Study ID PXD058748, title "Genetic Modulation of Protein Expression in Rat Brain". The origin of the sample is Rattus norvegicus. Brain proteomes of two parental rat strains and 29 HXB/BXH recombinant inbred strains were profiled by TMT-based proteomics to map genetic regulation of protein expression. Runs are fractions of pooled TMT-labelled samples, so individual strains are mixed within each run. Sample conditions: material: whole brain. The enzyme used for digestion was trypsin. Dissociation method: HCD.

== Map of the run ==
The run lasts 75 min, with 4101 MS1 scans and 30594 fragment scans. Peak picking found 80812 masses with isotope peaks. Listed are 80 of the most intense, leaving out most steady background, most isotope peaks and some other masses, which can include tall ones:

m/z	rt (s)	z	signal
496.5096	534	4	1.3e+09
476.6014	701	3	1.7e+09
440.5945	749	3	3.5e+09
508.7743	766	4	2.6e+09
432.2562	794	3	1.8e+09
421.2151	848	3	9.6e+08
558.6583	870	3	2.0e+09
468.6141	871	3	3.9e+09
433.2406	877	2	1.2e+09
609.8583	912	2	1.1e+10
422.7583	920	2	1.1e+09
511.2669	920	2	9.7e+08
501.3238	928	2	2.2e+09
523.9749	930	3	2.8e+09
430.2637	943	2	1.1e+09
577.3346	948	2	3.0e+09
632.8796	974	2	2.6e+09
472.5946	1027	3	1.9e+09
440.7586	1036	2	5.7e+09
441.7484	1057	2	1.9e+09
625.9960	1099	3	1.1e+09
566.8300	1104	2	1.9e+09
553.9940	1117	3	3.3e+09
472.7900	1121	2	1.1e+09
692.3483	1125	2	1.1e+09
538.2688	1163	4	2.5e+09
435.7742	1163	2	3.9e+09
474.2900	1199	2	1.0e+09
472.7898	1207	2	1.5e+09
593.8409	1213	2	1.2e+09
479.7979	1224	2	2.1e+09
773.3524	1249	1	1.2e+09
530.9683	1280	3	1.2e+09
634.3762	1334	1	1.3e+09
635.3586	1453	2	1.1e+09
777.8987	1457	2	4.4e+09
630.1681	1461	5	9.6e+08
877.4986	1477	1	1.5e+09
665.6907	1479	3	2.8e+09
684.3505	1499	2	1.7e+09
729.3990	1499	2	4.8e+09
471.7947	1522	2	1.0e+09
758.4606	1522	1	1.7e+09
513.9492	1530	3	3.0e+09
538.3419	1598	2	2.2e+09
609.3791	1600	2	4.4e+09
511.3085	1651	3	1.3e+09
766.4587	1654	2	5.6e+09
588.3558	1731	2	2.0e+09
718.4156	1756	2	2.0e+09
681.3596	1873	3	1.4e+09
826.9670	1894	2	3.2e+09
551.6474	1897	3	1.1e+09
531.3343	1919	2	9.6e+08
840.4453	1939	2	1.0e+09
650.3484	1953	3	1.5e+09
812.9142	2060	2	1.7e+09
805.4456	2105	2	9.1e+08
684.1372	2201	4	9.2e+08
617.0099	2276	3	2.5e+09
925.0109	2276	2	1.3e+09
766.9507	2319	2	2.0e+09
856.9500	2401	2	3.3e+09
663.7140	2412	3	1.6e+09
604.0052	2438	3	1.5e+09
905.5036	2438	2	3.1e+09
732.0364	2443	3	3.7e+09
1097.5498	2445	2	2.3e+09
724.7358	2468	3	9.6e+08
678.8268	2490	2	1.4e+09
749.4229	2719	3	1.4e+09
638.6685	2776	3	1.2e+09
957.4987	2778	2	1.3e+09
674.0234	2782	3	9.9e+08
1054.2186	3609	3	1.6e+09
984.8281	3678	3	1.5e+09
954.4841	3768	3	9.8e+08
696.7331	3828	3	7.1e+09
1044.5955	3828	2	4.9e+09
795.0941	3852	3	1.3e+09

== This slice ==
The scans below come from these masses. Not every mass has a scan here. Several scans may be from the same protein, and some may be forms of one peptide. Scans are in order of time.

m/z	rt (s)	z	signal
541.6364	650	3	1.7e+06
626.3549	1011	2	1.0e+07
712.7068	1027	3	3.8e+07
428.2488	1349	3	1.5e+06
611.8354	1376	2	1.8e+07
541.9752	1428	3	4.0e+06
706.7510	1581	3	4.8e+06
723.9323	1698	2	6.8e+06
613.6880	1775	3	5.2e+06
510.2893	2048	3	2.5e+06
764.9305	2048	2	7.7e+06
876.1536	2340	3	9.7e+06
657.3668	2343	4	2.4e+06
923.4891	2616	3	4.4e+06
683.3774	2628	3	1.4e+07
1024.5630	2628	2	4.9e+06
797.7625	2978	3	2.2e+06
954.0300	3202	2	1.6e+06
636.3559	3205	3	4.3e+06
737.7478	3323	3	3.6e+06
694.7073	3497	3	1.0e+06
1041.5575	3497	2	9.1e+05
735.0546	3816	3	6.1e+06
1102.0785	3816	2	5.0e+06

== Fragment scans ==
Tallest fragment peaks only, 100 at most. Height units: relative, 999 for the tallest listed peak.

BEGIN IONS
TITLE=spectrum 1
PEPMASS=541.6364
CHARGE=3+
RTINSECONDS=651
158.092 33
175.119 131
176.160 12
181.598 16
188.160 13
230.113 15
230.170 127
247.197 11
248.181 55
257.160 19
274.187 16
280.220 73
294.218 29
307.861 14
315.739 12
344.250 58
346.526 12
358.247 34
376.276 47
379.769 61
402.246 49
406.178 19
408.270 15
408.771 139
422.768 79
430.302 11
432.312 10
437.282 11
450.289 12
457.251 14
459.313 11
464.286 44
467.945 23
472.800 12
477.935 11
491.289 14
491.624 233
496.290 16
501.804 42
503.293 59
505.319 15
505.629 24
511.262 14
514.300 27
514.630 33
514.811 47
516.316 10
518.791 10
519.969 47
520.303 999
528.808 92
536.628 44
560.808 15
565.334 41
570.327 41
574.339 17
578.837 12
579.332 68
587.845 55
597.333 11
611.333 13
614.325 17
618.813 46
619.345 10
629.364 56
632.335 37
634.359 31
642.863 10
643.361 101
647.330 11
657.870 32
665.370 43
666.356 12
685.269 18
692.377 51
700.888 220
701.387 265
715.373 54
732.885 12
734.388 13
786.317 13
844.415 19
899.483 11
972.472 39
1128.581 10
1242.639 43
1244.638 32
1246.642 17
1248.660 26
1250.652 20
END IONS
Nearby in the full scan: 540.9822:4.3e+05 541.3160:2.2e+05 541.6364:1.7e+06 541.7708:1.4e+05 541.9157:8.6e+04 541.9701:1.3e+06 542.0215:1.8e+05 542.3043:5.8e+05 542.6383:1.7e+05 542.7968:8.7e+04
What each peak is: y1 +R 175.119, y2 +V 274.187, y3 +Q 402.246, y4 +T 503.293, y5 +E 632.335, b1++ +[+229.1629]-K[+229.1629] 294.218, b2++ +Q 358.247, b3++ +E 422.768, b4++ +M[+15.9949] 496.290, b5++ +E 560.808, b6++ +T 611.333, y1-NH3 158.092, y2-NH3 257.160, y5-H2O 614.325, y6-CH4SO 715.373, y7-CH4SO 844.415, y8-CH4SO 972.472, b7-H2O++ 666.356, p-CH4SO+++ 520.303, cleaved tag 230.170
Candidate: [+229.1629]-K[+229.1629]QEM[+15.9949]ETQVR (confidence 90%)
From: Huntingtin-interacting protein 1-related protein (Hip1r, Q99PW9)

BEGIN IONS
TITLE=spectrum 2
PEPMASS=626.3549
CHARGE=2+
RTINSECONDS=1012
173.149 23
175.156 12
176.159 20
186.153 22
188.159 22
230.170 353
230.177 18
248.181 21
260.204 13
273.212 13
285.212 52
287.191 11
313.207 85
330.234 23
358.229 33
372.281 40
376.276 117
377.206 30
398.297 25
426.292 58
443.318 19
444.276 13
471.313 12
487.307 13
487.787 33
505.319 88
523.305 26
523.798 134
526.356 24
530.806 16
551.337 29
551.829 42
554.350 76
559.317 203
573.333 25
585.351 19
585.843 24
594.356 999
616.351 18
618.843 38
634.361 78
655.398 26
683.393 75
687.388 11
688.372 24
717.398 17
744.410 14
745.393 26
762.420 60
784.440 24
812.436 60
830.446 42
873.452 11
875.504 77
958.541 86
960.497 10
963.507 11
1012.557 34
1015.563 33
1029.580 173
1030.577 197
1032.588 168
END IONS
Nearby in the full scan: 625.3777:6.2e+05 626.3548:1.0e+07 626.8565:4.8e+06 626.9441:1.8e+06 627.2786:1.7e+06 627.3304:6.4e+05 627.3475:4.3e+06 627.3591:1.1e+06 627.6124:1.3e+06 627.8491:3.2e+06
What each peak is: y1 +K[+229.1629] 376.276, y2 +E 505.319, y3 +E 634.361, y6 +GAL 875.504, b1 +[+229.1629]-M[+15.9949] 377.206, y2-H2O 487.307, y3-H2O 616.351, b4-CH4SO 554.350, b5-CH4SO 683.393, b6-CH4SO 812.436, p-CH4SO++ 594.356, cleaved tag 230.170
Candidate: [+229.1629]-M[+15.9949]GALEEK[+229.1629] (confidence 90%)
From: Liprin-alpha-3 (Ppfia3, Q91Z79)

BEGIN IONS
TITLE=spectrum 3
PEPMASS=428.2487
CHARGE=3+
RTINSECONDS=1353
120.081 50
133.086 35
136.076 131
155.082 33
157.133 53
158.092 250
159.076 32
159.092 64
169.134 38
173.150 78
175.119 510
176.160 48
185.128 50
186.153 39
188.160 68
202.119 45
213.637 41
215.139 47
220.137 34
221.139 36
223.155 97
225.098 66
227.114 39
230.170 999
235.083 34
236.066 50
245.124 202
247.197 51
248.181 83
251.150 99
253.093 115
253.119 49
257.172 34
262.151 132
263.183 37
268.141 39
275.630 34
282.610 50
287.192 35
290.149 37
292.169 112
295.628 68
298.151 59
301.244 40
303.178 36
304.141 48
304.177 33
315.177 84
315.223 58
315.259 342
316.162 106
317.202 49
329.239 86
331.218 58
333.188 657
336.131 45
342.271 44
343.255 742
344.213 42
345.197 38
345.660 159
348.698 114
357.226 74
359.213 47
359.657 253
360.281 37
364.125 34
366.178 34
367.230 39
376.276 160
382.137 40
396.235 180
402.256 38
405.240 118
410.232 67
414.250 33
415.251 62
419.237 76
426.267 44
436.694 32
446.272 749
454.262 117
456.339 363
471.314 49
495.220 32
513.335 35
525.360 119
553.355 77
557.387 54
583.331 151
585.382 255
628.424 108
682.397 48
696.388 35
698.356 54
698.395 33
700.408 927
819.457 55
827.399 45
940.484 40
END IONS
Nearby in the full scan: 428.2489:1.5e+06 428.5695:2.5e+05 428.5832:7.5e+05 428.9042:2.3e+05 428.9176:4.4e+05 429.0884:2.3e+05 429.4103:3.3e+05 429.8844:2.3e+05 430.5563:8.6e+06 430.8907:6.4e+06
What each peak is: y1 +R 175.119, y2 +S 262.151, y3 +A 333.188, y4 +L 446.272, y5 +H 583.331, y5++ 292.169, y6 +D 698.356, y7 +E 827.399, y8 +I 940.484, b1 +[+229.1629]-I 343.255, b2 +I 456.339, b3 +E 585.382, b4 +D 700.408, b5++ +H 419.237, y1-NH3 158.092, y2-NH3 245.124, y3-H2O 315.177, y3-NH3 316.162, b4-H2O 682.397, b5-H2O 819.457, b5-H2O++ 410.232, a1 315.259, a3 557.387, internal-LA-CO 157.133, internal-AS 159.076, internal-LA 185.128, internal-HL-CO 223.155, internal-DH-CO 225.098, internal-HL 251.150, internal-DH 253.093, internal-EDH-H2O 364.125, internal-DHL 366.178, internal-EDH 382.137, internal-IEDH 495.220, cleaved tag 230.170
Candidate: [+229.1629]-IIEDHLASR (confidence 99%)
From: Histone PARylation factor 1 (Hpf1, A0A8I6AFC5)

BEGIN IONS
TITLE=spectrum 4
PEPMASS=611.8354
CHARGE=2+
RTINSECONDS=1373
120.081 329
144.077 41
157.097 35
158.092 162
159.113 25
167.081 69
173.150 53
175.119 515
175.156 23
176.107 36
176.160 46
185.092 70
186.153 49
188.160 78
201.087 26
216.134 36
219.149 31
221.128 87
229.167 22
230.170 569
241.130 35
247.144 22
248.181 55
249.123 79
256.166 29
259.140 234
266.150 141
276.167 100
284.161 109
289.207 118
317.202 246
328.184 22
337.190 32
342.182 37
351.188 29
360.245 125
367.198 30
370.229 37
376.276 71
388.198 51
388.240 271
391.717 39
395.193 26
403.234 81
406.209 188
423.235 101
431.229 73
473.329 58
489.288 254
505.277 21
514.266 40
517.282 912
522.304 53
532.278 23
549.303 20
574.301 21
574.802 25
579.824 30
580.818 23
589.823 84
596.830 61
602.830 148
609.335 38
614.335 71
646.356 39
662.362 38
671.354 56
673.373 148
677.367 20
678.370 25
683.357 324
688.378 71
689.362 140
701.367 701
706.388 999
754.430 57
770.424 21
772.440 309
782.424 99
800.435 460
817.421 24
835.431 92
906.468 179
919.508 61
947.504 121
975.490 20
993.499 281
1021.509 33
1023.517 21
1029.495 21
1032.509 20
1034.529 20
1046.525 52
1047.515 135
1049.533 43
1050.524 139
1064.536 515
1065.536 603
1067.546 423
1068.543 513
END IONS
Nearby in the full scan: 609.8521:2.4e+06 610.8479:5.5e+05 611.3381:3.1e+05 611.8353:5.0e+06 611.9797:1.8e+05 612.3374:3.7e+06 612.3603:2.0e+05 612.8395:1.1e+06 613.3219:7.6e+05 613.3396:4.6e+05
What each peak is: y1 +R 175.119, y2 +T 276.167, y3 +F 423.235, y4 +V 522.304, y5 +S 609.335, y6 +P 706.388, y7 +E 835.431, y8 +A 906.468, b1 +[+229.1629]-S 317.202, b2 +A 388.240, b3 +E 517.282, b4 +P 614.335, b5 +S 701.367, b6 +V 800.435, b7 +F 947.504, y1-NH3 158.092, y2-NH3 259.140, y3-NH3 406.209, y4-NH3 505.277, y6-H2O 688.378, y6-NH3 689.362, y7-H2O 817.421, b2-H2O 370.229, b5-H2O 683.357, b6-H2O 782.424, a1 289.207, a2 360.245, a3 489.288, a5 673.373, a6 772.440, a7 919.508, p-H2O++ 602.830, internal-PS-CO 157.097, internal-PS-H2O 167.081, internal-PS 185.092, internal-AE 201.087, internal-VF-CO 219.149, internal-FT-CO 221.128, internal-VF 247.144, internal-FT 249.123, internal-PSV-H2O 266.150, internal-PSV 284.161, internal-PSVF 431.229, internal-PSVFT 532.278, imm(F) 120.081, cleaved tag 230.170
Candidate: [+229.1629]-SAEPSVFTR (confidence 99%)
From: Glutamate receptor 4 (Gria4, P19493)

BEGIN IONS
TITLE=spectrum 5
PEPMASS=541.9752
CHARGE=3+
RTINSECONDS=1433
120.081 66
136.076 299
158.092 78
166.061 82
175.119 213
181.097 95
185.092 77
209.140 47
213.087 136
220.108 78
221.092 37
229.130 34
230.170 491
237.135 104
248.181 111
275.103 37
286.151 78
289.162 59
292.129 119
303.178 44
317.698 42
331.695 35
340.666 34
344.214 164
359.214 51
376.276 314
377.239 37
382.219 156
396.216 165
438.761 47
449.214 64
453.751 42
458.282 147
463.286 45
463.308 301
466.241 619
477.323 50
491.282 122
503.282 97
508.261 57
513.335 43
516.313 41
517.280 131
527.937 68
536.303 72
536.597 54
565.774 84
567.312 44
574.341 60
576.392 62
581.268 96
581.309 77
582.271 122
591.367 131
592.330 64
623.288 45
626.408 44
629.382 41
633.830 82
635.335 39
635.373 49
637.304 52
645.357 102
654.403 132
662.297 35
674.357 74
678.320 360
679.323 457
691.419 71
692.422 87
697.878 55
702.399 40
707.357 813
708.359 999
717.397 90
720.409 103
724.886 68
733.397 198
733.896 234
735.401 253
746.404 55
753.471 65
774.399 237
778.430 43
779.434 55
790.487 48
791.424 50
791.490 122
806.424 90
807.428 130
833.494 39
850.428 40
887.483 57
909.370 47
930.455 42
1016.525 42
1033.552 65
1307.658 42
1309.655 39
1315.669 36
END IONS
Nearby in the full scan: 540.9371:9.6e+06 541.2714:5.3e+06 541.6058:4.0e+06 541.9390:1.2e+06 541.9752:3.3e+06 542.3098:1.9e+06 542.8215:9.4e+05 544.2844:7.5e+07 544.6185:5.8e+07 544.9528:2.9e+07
What each peak is: y1 +K[+229.1629] 376.276, y2 +S 463.308, y3 +Q 591.367, y4 +E 720.409, y5 +I 833.494, b1 +[+229.1629]-F 377.239, b3++ +RE 331.695, b4 +E 791.424, b4++ 396.216, b6 +IE 1033.552, b6++ 517.280, b7++ +Q 581.309, y3-NH3 574.341, y4-H2O 702.399, b2-NH3 516.313, b3-NH3 645.357, b4-NH3 774.399, b5-NH3 887.483, b6-NH3 1016.525, p-NH3+++ 536.303, imm(F) 120.081, cleaved tag 230.170
Candidate: [+229.1629]-FREEIEQSK[+229.1629] (confidence 99%)
From: Nuclear mitotic apparatus protein 1 (Numa1, F1LW91)
Likely co-fragmented peptide: [+229.1629]-NFTDVHPDYGAR/3 at m/z 540.94, with y1 175.119, y3 303.178, y4 466.241, b2 491.282, y5 581.268, b3 592.330, y6 678.320, b4 707.357, b5 806.424

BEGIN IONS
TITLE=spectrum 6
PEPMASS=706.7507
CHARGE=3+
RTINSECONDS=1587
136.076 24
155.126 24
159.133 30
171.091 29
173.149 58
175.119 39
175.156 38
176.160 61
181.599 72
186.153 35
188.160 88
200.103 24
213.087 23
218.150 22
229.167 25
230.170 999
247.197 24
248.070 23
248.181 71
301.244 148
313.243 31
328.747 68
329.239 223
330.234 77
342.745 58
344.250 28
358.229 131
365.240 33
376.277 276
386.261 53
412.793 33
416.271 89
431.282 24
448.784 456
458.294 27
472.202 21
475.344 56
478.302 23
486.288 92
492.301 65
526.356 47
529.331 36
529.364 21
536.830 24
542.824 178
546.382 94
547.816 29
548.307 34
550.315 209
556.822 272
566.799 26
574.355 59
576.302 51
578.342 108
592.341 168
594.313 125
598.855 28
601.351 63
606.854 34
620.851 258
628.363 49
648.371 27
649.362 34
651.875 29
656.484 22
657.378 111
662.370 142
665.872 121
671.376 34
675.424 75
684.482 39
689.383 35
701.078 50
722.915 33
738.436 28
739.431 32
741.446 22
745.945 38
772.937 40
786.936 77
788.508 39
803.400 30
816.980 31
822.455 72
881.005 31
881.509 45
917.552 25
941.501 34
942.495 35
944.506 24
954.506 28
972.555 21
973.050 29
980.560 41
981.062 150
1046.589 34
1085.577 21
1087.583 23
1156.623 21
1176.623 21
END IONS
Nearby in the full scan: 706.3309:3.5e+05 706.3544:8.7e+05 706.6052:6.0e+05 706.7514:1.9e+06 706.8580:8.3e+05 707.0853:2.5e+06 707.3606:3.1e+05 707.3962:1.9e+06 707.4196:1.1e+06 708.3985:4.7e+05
What each peak is: y1 +K[+229.1629] 376.277, y2 +V 475.344, y3 +A 546.382, y4 +E 675.424, y5 +L 788.508, y6 +E 917.552, y7 +E 1046.589, y9++ +SK[+229.1629] 745.945, y11++ +AA 816.980, y12++ +Q 881.005, b1 +[+229.1629]-Q 358.229, b2 +Q 486.288, b4 +AA 628.363, b6++ +SK[+229.1629] 536.830, b7++ +E 601.351, b8++ +E 665.872, b10++ +LE 786.936, b11++ +A 822.455, b7-H2O++ 592.341, a1 330.234, a2 458.294, a3 529.331, p-NH3+++ 701.078, cleaved tag 230.170, y12++ M+1 881.509
Candidate: [+229.1629]-QQAASK[+229.1629]EELEAVK[+229.1629] (confidence 99%)
From: RAB GTPase activating protein 1-like (Rabgap1l, A0A8I6AXS5)

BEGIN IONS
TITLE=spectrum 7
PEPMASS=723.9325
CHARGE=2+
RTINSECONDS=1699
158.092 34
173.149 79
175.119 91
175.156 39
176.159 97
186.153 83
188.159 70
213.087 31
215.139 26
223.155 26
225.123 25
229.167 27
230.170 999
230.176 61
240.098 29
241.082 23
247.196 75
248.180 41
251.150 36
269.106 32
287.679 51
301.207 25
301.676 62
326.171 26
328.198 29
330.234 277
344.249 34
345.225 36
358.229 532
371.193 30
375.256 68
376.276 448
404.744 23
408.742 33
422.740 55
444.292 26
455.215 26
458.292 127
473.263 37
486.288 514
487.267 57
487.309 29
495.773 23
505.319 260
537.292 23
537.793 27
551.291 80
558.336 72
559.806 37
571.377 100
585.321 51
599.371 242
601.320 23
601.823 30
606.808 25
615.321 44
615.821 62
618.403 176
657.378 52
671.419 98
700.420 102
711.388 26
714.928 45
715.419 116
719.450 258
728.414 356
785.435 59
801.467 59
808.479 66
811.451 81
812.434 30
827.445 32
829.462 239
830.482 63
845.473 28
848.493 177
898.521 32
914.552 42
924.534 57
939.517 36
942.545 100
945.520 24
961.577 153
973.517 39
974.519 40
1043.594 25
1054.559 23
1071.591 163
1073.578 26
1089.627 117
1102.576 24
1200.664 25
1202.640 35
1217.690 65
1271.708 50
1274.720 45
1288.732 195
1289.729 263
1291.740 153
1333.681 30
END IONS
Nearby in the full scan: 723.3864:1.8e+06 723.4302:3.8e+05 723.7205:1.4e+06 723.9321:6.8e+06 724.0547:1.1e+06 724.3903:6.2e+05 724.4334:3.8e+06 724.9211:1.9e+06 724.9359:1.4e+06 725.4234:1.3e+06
What each peak is: y1 +K[+229.1629] 376.276, y2 +E 505.319, y3 +L 618.403, y4 +T 719.450, y5 +E 848.493, y6 +L 961.577, y7 +Q 1089.627, b1 +[+229.1629]-Q 358.229, b2 +Q 486.288, b3 +L 599.371, b4 +E 728.414, b5 +T 829.462, b6 +L 942.545, b7 +E 1071.591, y2-H2O 487.309, y5-H2O 830.482, b4-NH3 711.388, b5-H2O 811.451, b5-NH3 812.434, b6-H2O 924.534, b7-NH3 1054.559, a1 330.234, a2 458.292, a3 571.377, a4 700.420, a5 801.467, a6 914.552, a7 1043.594, p-H2O++ 714.928, p-NH3++ 715.419, internal-TL 215.139, internal-QLE 371.193, cleaved tag 230.170
Candidate: [+229.1629]-QQLETLEK[+229.1629] (confidence 99%)
From: Nuclear mitotic apparatus protein 1 (Numa1, F1LW91)

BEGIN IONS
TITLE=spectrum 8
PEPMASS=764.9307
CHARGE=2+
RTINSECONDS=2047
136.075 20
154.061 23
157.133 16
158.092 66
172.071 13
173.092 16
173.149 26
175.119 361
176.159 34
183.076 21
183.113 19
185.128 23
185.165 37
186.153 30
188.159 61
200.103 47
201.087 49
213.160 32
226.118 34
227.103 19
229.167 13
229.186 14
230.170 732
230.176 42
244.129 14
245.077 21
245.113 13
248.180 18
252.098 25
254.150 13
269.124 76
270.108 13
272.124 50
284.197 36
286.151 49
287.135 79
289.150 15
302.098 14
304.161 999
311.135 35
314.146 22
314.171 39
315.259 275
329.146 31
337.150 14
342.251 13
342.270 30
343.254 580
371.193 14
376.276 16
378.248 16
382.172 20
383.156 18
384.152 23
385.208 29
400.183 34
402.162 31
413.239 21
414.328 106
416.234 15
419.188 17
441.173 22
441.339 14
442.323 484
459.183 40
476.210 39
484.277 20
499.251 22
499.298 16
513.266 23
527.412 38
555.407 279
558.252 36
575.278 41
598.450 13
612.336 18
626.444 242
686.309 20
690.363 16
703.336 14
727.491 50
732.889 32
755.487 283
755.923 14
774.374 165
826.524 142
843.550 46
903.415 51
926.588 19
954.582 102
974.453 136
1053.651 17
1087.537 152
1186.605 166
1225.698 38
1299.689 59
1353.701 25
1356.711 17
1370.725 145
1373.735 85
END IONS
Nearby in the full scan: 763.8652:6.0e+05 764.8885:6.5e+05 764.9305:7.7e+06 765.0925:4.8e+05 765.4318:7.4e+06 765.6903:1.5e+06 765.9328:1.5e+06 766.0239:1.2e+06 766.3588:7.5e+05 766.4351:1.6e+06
What each peak is: y1 +R 175.119, y2 +E 304.161, y3 +D 419.188, y4 +G 476.210, y5 +V 575.278, y6 +Q 703.336, y7 +A 774.374, y8 +E 903.415, y9 +A 974.453, y10 +I 1087.537, y11 +V 1186.605, b1 +[+229.1629]-L 343.254, b2 +V 442.323, b3 +I 555.407, b4 +A 626.444, b5 +E 755.487, b6 +A 826.524, b7 +Q 954.582, b8 +V 1053.651, b10 +GD 1225.698, y1-NH3 158.092, y2-H2O 286.151, y2-NH3 287.135, y3-NH3 402.162, y4-NH3 459.183, y5-NH3 558.252, y6-NH3 686.309, a1 315.259, a2 414.328, a3 527.412, a4 598.450, a5 727.491, a7 926.588, p-H2O++ 755.923, internal-IA-CO 157.133, internal-AE-CO 173.092, internal-AE-H2O 183.076, internal-IA 185.128, internal-VI-CO 185.165, internal-AQ 200.103, internal-AE 201.087, internal-VI 213.160, internal-DE 245.077, internal-AEA 272.124, internal-VIA 284.197, internal-GDE 302.098, internal-EAQ-H2O 311.135, internal-IAE 314.171, internal-EAQ 329.146, internal-IAEA 385.208, internal-AEAQ 400.183, internal-VIAE 413.239, cleaved tag 230.170
Candidate: [+229.1629]-LVIAEAQVGDER (confidence 99%)
From: Basal cell adhesion molecule (Bcam, Q9ESS6)

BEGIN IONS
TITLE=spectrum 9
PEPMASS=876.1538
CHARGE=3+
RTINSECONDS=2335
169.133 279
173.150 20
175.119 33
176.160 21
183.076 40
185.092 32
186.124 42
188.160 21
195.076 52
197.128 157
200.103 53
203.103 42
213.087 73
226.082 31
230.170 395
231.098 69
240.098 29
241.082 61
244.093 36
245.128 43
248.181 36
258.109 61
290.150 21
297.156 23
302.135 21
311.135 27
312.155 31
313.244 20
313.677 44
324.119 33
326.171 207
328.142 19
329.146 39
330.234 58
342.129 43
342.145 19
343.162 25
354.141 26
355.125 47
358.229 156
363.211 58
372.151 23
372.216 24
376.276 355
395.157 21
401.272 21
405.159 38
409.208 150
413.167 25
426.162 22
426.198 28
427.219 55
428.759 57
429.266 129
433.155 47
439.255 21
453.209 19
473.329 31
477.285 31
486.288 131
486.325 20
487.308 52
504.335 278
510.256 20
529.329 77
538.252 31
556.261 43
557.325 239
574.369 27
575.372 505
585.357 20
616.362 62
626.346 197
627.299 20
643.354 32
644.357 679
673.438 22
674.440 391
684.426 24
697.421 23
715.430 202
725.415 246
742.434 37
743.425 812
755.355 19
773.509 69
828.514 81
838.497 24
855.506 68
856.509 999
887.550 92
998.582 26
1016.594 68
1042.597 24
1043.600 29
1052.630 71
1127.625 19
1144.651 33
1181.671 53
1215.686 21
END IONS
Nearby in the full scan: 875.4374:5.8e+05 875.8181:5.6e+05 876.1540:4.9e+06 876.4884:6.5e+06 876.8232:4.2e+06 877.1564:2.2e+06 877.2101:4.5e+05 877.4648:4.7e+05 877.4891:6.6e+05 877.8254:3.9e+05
What each peak is: y1 +K[+229.1629] 376.276, y2 +Q 504.335, y3 +A 575.372, y4 +V 674.440, y5 +V 773.509, y6 +N 887.550, y7 +E 1016.594, y8 +Q 1144.651, y9 +A 1215.686, b1 +[+229.1629]-Q 358.229, b2 +A 429.266, b3 +G 486.288, b4 +A 557.325, b5 +S 644.357, b6 +V 743.425, b7 +L 856.509, b9 +PV 1052.630, b10 +E 1181.671, y2-H2O 486.325, y2-NH3 487.308, y7-H2O 998.582, y8-NH3 1127.625, b5-H2O 626.346, b6-H2O 725.415, b7-H2O 838.497, a1 330.234, a2 401.272, a4 529.329, a5 616.362, a6 715.430, a7 828.514, internal-PV-CO 169.133, internal-PV 197.128, internal-AQ 200.103, internal-ET-CO 203.103, internal-ET-H2O 213.087, internal-EN-H2O 226.082, internal-ET 231.098, internal-QE-H2O 240.098, internal-EN 244.093, internal-QE 258.109, internal-TEA 302.135, internal-EAQ-H2O 311.135, internal-PVE 326.171, internal-EAQ 329.146, internal-ENV 343.162, internal-QEN-H2O 354.141, internal-QEN 372.151, internal-PVET 427.219, internal-LPVE 439.255, internal-PVETE 556.261, internal-PVETEA 627.299, cleaved tag 230.170
Candidate: [+229.1629]-QAGASVLPVETEAQENVVAQK[+229.1629] (confidence 99%)
From: Erythrocyte membrane protein band 4.1-like 2 (Epb41l2, A0A0G2K162)

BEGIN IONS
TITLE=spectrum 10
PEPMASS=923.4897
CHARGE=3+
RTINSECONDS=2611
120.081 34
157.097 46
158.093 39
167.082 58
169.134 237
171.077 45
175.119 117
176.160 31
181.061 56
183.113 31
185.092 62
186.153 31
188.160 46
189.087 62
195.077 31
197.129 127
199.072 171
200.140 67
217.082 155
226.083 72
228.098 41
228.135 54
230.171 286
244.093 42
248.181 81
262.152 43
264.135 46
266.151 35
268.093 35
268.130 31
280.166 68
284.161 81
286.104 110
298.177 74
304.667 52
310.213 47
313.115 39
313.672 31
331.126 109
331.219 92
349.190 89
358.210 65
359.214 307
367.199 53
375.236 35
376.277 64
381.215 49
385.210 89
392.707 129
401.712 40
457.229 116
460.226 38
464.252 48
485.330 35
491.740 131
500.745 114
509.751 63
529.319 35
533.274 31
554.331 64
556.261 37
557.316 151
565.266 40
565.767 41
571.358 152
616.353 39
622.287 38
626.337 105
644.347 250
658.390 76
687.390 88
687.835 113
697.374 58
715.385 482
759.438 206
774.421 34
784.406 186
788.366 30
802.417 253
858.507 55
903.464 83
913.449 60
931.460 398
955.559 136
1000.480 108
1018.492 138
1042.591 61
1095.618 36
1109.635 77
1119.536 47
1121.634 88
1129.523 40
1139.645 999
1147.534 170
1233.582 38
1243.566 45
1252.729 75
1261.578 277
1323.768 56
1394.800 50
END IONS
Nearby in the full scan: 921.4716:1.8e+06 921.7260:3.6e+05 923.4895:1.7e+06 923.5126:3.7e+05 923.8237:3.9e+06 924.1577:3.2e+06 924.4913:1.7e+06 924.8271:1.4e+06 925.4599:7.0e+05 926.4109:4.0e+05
What each peak is: y1 +R 175.119, y2 +S 262.152, y3 +L 375.236, y5 +PV 571.358, y6 +S 658.390, y7 +T 759.438, y8 +V 858.507, y9 +P 955.559, y10 +S 1042.591, y11 +P 1139.645, y12 +I 1252.729, y13 +A 1323.768, y14 +A 1394.800, b1 +[+229.1629]-E 359.214, b3 +PT 557.316, b4 +S 644.347, b5 +A 715.385, b6 +S 802.417, b7 +E 931.460, b8 +S 1018.492, b9 +E 1147.534, b10 +N 1261.578, y1-NH3 158.093, y3-NH3 358.210, y5-NH3 554.331, y11-H2O 1121.634, b4-H2O 626.337, b5-H2O 697.374, b6-H2O 784.406, b7-H2O 913.449, b8-H2O 1000.480, b9-H2O 1129.523, b10-H2O 1243.566, a1 331.219, a3 529.319, a4 616.353, a5 687.390, a6 774.421, a7 903.464, a9 1119.536, a10 1233.582, internal-PS-CO 157.097, internal-PS-H2O 167.082, internal-PV-CO 169.134, internal-TS-H2O 171.077, internal-PS 185.092, internal-TS 189.087, internal-PV 197.129, internal-SE-H2O 199.072, internal-NI-CO 200.140, internal-SE 217.082, internal-EN-H2O 226.083, internal-NI 228.135, internal-EN 244.093, internal-SPV-H2O 266.151, internal-IPS-H2O 280.166, internal-SPV 284.161, internal-IPS 298.177, internal-PVL 310.213, internal-SEN-H2O 313.115, internal-SEN 331.126, internal-PSPV 381.215, internal-SPVT 385.210, cleaved tag 230.171
Candidate: [+229.1629]-EPTSASESENIAAIPSPVTSPVLSR (confidence 99%)
From: DDHD domain containing 1 (Ddhd1, A0A8I5ZSB2)

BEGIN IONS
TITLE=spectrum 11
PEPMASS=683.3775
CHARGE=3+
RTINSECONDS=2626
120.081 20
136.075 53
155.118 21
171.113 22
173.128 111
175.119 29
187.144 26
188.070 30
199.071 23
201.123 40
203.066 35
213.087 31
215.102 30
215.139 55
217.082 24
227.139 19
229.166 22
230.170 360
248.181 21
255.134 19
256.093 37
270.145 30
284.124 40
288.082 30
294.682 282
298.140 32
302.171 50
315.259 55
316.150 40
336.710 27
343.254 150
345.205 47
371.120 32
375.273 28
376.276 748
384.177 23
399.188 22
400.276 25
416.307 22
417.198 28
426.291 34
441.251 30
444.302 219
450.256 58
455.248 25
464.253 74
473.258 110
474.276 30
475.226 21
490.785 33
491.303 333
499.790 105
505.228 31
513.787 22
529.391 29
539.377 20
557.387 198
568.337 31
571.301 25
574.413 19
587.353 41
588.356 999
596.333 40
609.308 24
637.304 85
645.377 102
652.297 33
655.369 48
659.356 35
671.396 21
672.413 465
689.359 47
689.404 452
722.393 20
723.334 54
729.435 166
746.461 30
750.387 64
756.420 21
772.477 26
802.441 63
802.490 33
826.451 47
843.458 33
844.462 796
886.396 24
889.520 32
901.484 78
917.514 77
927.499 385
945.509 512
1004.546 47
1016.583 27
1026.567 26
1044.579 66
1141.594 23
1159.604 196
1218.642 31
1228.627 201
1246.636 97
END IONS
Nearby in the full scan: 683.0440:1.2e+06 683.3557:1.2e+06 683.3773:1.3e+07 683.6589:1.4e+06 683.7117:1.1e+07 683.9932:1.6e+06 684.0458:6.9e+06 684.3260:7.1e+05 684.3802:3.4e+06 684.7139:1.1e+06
What each peak is: y1 +K[+229.1629] 376.276, y2 +D 491.303, y3 +P 588.356, y3++ 294.682, y4 +T 689.404, y4++ 345.205, y5 +I 802.490, y6 +S 889.520, y7 +D 1004.546, b1 +[+229.1629]-L 343.254, b2 +T 444.302, b3 +L 557.387, b4 +D 672.413, b5 +G 729.435, b6 +D 844.462, b7 +T 945.509, b8 +V 1044.579, b9 +D 1159.604, b10 +S 1246.636, y2-NH3 474.276, y4-H2O 671.396, b2-H2O 426.291, b3-H2O 539.377, b6-H2O 826.451, b7-H2O 927.499, b8-H2O 1026.567, b9-H2O 1141.594, b10-H2O 1228.627, a1 315.259, a2 416.307, a3 529.391, a7 917.514, a8 1016.583, a10 1218.642, internal-TV-CO 173.128, internal-TL-CO 187.144, internal-DT-H2O 199.071, internal-TV 201.123, internal-DS 203.066, internal-PD 213.087, internal-VD 215.102, internal-TL 215.139, internal-DT 217.082, internal-DGD 288.082, internal-DTV-H2O 298.140, internal-SIT 302.171, internal-DTV 316.150, internal-DSIT 417.198, cleaved tag 230.170
Candidate: [+229.1629]-LTLDGDTVDSITPDK[+229.1629] (confidence 99%)
From: DDHD domain containing 1 (Ddhd1, A0A8I5ZSB2)

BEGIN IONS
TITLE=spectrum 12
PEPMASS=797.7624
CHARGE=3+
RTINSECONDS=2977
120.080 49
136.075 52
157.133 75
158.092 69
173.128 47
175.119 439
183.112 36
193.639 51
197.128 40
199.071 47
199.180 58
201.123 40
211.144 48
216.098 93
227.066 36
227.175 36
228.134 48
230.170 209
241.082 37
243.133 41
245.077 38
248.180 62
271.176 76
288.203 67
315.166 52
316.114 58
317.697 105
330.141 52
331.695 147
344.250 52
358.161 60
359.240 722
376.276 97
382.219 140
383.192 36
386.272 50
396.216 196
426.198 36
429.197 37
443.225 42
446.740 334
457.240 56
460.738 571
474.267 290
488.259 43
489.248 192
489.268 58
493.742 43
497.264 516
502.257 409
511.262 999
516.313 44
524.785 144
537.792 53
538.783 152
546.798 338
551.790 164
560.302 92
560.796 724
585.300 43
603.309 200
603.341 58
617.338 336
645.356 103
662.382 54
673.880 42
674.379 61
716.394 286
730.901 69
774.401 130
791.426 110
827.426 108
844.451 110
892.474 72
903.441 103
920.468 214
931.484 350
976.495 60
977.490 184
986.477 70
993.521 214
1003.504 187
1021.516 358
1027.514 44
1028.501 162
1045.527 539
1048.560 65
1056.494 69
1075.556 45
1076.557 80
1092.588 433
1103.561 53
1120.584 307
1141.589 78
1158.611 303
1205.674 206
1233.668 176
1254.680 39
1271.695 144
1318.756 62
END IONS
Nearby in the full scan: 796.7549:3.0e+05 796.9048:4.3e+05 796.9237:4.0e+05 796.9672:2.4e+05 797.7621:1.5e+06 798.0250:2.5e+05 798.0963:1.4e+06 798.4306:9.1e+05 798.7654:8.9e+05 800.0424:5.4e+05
What each peak is: y1 +R 175.119, y2 +I 288.203, y3 +A 359.240, y4 +D 474.267, y5 +E 603.309, y6 +L 716.394, y7 +Q 844.451, y8 +S 931.484, y9 +N 1045.527, y10 +L 1158.611, y11 +L 1271.695, y17++ 1003.504, b1 +[+229.1629]-R 386.272, b1++ 193.639, b3 +FE 662.382, b3++ 331.695, b4 +E 791.426, b4++ 396.216, b5 +E 920.468, b5++ 460.738, b6 +T 1021.516, b6++ 511.262, b7 +V 1120.584, b7++ 560.796, b8 +L 1233.668, b8++ 617.338, b9++ +L 673.880, b10++ +N 730.901, y1-NH3 158.092, y2-NH3 271.176, y4-NH3 457.240, y5-H2O 585.300, y7-NH3 827.426, y9-H2O 1027.514, y9-NH3 1028.501, y10-NH3 1141.589, y11-NH3 1254.680, b2-NH3 516.313, b3-NH3 645.356, b4-NH3 774.401, b5-NH3 903.441, b6-H2O++ 502.257, b7-NH3 1103.561, b7-H2O++ 551.790, a5 892.474, a6 993.521, a7 1092.588, a8 1205.674, internal-TV-CO 173.128, internal-TV-H2O 183.112, internal-LL-CO 199.180, internal-TV 201.123, internal-SQ 216.098, internal-ED-H2O 227.066, internal-LL 227.175, internal-LN 228.134, internal-LE 243.133, internal-ED 245.077, internal-LNS 315.166, internal-EDA 316.114, internal-NSQ 330.141, internal-LED 358.161, internal-LEDA 429.197, internal-LNSQ 443.225, imm(F) 120.080, cleaved tag 230.170, b9++ M+1 674.379
Candidate: [+229.1629]-RFEEETVLLNSQLEDAIR (confidence 99%)
From: BICD cargo adaptor 1 (Bicd1, A0A8I5ZKI9)

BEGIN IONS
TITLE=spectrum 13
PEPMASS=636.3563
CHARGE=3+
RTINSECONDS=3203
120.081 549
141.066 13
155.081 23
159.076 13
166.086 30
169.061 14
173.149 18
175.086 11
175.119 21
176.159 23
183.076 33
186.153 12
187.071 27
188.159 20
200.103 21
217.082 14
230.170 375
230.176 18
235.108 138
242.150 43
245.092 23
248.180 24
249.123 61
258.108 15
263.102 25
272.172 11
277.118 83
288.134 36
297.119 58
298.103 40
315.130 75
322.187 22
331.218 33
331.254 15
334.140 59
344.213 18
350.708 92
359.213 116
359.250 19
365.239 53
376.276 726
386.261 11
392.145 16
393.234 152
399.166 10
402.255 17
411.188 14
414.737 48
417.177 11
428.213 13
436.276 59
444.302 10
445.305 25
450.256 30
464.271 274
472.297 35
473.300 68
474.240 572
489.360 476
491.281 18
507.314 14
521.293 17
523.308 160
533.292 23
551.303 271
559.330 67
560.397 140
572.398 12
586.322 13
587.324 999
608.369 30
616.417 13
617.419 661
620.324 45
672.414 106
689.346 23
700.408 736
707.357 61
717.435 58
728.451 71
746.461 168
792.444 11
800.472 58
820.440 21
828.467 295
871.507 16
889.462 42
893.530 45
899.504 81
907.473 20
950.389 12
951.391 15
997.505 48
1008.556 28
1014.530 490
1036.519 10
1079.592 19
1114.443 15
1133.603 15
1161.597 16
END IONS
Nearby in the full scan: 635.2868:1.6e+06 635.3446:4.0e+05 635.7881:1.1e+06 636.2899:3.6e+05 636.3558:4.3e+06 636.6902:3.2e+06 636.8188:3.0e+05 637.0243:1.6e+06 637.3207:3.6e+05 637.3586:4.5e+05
What each peak is: y1 +K[+229.1629] 376.276, y2 +L 489.360, y3 +A 560.397, y4 +G 617.419, y5 +E 746.461, y6 +F 893.530, y7 +D 1008.556, y8 +A 1079.592, b1 +[+229.1629]-E 359.213, b2 +D 474.240, b3 +L 587.324, b4 +L 700.408, b5 +Q 828.467, b6 +A 899.504, b7 +D 1014.530, b8 +F 1161.597, y1-NH3 359.250, y5-H2O 728.451, b7-NH3 997.505, a1 331.218, a3 559.330, a4 672.414, a5 800.472, a6 871.507, a8 1133.603, internal-AD-CO 159.076, internal-AD 187.071, internal-QA 200.103, internal-DF-CO 235.108, internal-LQ 242.150, internal-FE-CO 249.123, internal-EGA 258.108, internal-DF 263.102, internal-FE 277.118, internal-QAD 315.130, internal-ADF 334.140, internal-DFE 392.145, internal-LQAD 428.213, imm(F) 120.081, cleaved tag 230.170
Candidate: [+229.1629]-EDLLQADFEGALK[+229.1629] (confidence 99%)
From: RAB GTPase activating protein 1-like (Rabgap1l, A0A8I6AXS5)

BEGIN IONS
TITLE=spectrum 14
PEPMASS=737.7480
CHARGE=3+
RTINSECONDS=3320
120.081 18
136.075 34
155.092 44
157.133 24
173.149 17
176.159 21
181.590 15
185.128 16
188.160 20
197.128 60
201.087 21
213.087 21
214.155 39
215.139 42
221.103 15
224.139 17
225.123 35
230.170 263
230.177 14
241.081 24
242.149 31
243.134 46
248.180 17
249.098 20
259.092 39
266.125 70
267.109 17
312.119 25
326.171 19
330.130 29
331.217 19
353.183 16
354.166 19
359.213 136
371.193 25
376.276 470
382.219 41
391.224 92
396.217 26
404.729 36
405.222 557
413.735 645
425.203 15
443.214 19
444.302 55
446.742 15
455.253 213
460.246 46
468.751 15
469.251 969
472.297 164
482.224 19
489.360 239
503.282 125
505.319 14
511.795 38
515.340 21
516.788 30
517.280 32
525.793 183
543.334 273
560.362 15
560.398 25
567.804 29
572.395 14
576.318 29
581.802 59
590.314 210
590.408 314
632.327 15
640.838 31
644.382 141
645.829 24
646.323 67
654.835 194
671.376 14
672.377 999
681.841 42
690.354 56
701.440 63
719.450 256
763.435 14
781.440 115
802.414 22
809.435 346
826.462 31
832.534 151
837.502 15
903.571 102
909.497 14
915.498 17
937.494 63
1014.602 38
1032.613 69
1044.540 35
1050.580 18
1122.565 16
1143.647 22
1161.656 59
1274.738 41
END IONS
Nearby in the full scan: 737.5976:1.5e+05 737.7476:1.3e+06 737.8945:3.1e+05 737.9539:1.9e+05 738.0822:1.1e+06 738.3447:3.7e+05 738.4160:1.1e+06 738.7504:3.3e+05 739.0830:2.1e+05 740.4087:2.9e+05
What each peak is: y1 +K[+229.1629] 376.276, y2 +L 489.360, y3 +T 590.408, y4 +E 719.450, y5 +L 832.534, y6 +A 903.571, y7 +E 1032.613, y8 +E 1161.656, y9 +L 1274.738, b1 +[+229.1629]-E 359.213, b2 +I 472.297, b3 +A 543.334, b4 +E 672.377, b5 +H 809.435, b5++ 405.222, b6 +Q 937.494, b6++ 469.251, b7 +L 1050.580, b7++ 525.793, b8++ +E 590.314, b9++ +E 654.835, b10++ +A 690.354, y3-H2O 572.395, y4-H2O 701.440, y7-H2O 1014.602, y8-H2O 1143.647, b5-H2O++ 396.217, b6-H2O++ 460.246, b7-H2O++ 516.788, b7-NH3++ 517.280, b8-NH3++ 581.802, b9-H2O++ 645.829, b9-NH3++ 646.323, b10-NH3++ 681.841, b12-H2O++ 802.414, a1 331.217, a2 444.302, a3 515.340, a4 644.382, a5 781.440, a6 909.497, internal-IA-CO 157.133, internal-IA 185.128, internal-TL-H2O 197.128, internal-AE 201.087, internal-QL-CO 214.155, internal-TL 215.139, internal-LE-H2O 225.123, internal-EE-H2O 241.081, internal-QL 242.149, internal-LE 243.134, internal-EH-H2O 249.098, internal-EE 259.092, internal-HQ 266.125, internal-EH 267.109, internal-EEA-H2O 312.119, internal-EEA 330.130, internal-QLE-H2O 353.183, internal-QLE 371.193, internal-LEEA 443.214, cleaved tag 230.170
Candidate: [+229.1629]-EIAEHQLEEALETLK[+229.1629] (confidence 99%)
From: BICD cargo adaptor 1 (Bicd1, A0A8I5ZKI9)

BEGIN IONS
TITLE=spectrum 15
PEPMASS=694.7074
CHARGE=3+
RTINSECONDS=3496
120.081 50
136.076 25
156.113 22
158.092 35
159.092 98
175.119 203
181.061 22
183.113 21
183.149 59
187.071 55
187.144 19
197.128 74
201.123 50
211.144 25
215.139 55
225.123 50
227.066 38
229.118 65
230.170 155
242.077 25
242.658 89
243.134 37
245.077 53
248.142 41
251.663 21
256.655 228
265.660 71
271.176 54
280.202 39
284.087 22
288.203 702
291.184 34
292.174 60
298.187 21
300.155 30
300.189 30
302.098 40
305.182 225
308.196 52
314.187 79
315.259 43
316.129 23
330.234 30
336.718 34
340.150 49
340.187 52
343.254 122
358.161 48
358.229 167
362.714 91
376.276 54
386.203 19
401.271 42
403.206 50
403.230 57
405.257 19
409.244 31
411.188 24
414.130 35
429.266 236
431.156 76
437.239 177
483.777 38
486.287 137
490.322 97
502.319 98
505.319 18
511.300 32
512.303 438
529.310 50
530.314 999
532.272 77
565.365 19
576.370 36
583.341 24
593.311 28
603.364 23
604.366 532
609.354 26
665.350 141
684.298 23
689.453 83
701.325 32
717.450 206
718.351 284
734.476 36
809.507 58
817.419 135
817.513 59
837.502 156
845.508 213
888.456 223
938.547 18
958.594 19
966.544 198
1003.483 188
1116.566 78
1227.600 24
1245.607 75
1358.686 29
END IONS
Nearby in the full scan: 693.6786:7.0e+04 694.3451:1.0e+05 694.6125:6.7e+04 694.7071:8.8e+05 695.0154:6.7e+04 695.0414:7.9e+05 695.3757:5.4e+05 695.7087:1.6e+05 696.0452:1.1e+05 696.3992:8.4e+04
What each peak is: y1 +R 175.119, y2 +I 288.203, y3 +D 403.230, y4 +E 532.272, y5 +W 718.351, y6 +V 817.419, y7 +A 888.456, y8 +D 1003.483, y9 +L 1116.566, y10 +E 1245.607, y11 +I 1358.686, b1 +[+229.1629]-Q 358.229, b2 +A 429.266, b3 +T 530.314, b6 +PPI 837.502, b7 +E 966.544, y1-NH3 158.092, y2-NH3 271.176, y3-NH3 386.203, y5-NH3 701.325, y10-H2O 1227.600, b3-H2O 512.303, b4-H2O 609.354, a1 330.234, a2 401.271, a3 502.319, a6 809.507, a7 938.547, internal-PI-CO 183.149, internal-DA 187.071, internal-LD-CO 201.123, internal-PI 211.144, internal-IE-CO 215.139, internal-IE-H2O 225.123, internal-ED-H2O 227.066, internal-LD 229.118, internal-IE 243.134, internal-ED 245.077, internal-LDA 300.155, internal-PPI 308.196, internal-WE 316.129, internal-ELD-H2O 340.150, internal-PIE 340.187, internal-ELD 358.161, internal-TPPI 409.244, internal-WED 431.156, internal-PPIE 437.239, internal-PPIELD 665.350, imm(W) 159.092, cleaved tag 230.170
Candidate: [+229.1629]-QATPPIELDAVWEDIR (confidence 99%)
From: Pre-mRNA processing factor 40 homolog A (Prpf40a, A0A8I5ZVY5)

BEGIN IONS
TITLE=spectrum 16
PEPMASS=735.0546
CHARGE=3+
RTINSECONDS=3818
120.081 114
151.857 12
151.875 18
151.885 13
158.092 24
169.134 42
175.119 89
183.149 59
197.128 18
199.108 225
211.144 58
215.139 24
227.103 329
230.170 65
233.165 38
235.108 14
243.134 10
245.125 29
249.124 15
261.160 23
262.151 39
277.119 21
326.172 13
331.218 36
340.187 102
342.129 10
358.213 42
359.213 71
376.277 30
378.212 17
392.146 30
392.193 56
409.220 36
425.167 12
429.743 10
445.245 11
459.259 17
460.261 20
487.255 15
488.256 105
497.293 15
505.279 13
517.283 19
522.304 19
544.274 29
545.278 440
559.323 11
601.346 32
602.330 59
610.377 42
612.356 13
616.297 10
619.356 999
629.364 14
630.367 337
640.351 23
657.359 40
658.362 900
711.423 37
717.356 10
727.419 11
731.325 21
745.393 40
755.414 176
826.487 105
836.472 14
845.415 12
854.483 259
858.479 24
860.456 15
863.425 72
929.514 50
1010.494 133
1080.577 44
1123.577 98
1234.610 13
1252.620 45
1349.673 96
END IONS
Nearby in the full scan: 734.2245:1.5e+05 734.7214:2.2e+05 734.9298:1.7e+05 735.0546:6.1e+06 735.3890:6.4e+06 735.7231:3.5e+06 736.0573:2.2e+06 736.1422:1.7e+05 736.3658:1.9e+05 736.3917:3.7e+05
What each peak is: y1 +R 175.119, y2 +S 262.151, y3 +F 409.220, y4 +L 522.304, y5 +P 619.356, y7 +ED 863.425, y8 +F 1010.494, y9 +L 1123.577, y10 +E 1252.620, y11 +P 1349.673, b1 +[+229.1629]-E 359.213, b2 +E 488.256, b3 +G 545.278, b4 +L 658.362, b5 +P 755.414, b6 +V 854.483, b8 +PE 1080.577, y1-NH3 158.092, y2-NH3 245.125, y3-NH3 392.193, y4-NH3 505.279, y5-H2O 601.346, y5-NH3 602.330, y6-NH3 717.356, y7-H2O 845.415, y10-H2O 1234.610, b4-H2O 640.351, b6-H2O 836.472, a1 331.218, a2 460.261, a3 517.283, a4 630.367, a5 727.419, a6 826.487, internal-PV-CO 169.134, internal-LP-CO 183.149, internal-PV 197.128, internal-PE-CO 199.108, internal-LP 211.144, internal-EL-CO 215.139, internal-PE 227.103, internal-LF-CO 233.165, internal-FS 235.108, internal-EL 243.134, internal-FE-CO 249.124, internal-LF 261.160, internal-FE 277.119, internal-VPE 326.172, internal-PEL 340.187, internal-EDP 342.129, internal-PLF 358.213, internal-FED 392.146, internal-PLFS 445.245, internal-PELF 487.255, internal-PELFE 616.297, internal-PELFED 731.325, imm(F) 120.081, cleaved tag 230.170
Candidate: [+229.1629]-EEGLPVPELFEDPLFSR (confidence 99%)
From: Peroxisomal carnitine O-octanoyltransferase (Crot, P11466)

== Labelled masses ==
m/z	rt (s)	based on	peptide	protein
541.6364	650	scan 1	[+229.1629]-K[+229.1629]QEM[+15.9949]ETQVR	Hip1r
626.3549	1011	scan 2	[+229.1629]-M[+15.9949]GALEEK[+229.1629]	Ppfia3
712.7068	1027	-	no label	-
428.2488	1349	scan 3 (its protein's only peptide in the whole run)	[+229.1629]-IIEDHLASR	Hpf1 (rests on one peptide)
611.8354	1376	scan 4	[+229.1629]-SAEPSVFTR	Gria4
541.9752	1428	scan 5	[+229.1629]-FREEIEQSK[+229.1629]	Numa1
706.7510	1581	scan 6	[+229.1629]-QQAASK[+229.1629]EELEAVK[+229.1629]	Rabgap1l
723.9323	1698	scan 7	[+229.1629]-QQLETLEK[+229.1629]	Numa1
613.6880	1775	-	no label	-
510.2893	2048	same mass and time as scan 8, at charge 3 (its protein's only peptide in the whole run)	[+229.1629]-LVIAEAQVGDER	Bcam (rests on one peptide)
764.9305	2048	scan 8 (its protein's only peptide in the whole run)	[+229.1629]-LVIAEAQVGDER	Bcam (rests on one peptide)
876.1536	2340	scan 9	[+229.1629]-QAGASVLPVETEAQENVVAQK[+229.1629]	Epb41l2
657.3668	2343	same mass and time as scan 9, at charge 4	[+229.1629]-QAGASVLPVETEAQENVVAQK[+229.1629]	Epb41l2
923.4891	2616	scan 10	[+229.1629]-EPTSASESENIAAIPSPVTSPVLSR	Ddhd1
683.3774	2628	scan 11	[+229.1629]-LTLDGDTVDSITPDK[+229.1629]	Ddhd1
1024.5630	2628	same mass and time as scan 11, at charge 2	[+229.1629]-LTLDGDTVDSITPDK[+229.1629]	Ddhd1
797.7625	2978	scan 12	[+229.1629]-RFEEETVLLNSQLEDAIR	Bicd1
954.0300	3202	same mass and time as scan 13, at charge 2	[+229.1629]-EDLLQADFEGALK[+229.1629]	Rabgap1l
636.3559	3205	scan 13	[+229.1629]-EDLLQADFEGALK[+229.1629]	Rabgap1l
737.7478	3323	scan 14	[+229.1629]-EIAEHQLEEALETLK[+229.1629]	Bicd1
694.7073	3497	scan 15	[+229.1629]-QATPPIELDAVWEDIR	Prpf40a
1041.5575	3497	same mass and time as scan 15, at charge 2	[+229.1629]-QATPPIELDAVWEDIR	Prpf40a
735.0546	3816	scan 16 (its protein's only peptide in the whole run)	[+229.1629]-EEGLPVPELFEDPLFSR	Crot (rests on one peptide)
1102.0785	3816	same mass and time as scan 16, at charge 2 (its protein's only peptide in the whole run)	[+229.1629]-EEGLPVPELFEDPLFSR	Crot (rests on one peptide)

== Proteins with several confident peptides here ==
- Scans 5 and 7: 2 peptides of Nuclear mitotic apparatus protein 1 (Numa1, F1LW91). These scans cover residues 598-605 and 1375-1383 of its 2106 residues.
- Scans 6 and 13: 2 peptides of RAB GTPase activating protein 1-like (Rabgap1l, A0A8I6AXS5). These scans cover residues 741-753 and 923-935 of its 1051 residues.
- Scans 10 and 11: 2 peptides of DDHD domain containing 1 (Ddhd1, A0A8I5ZSB2). These scans cover residues 478-492 and 725-749 of its 917 residues.
- Scans 12 and 14: 2 peptides of BICD cargo adaptor 1 (Bicd1, A0A8I5ZKI9). These scans cover residues 205-222 and 225-239 of its 978 residues.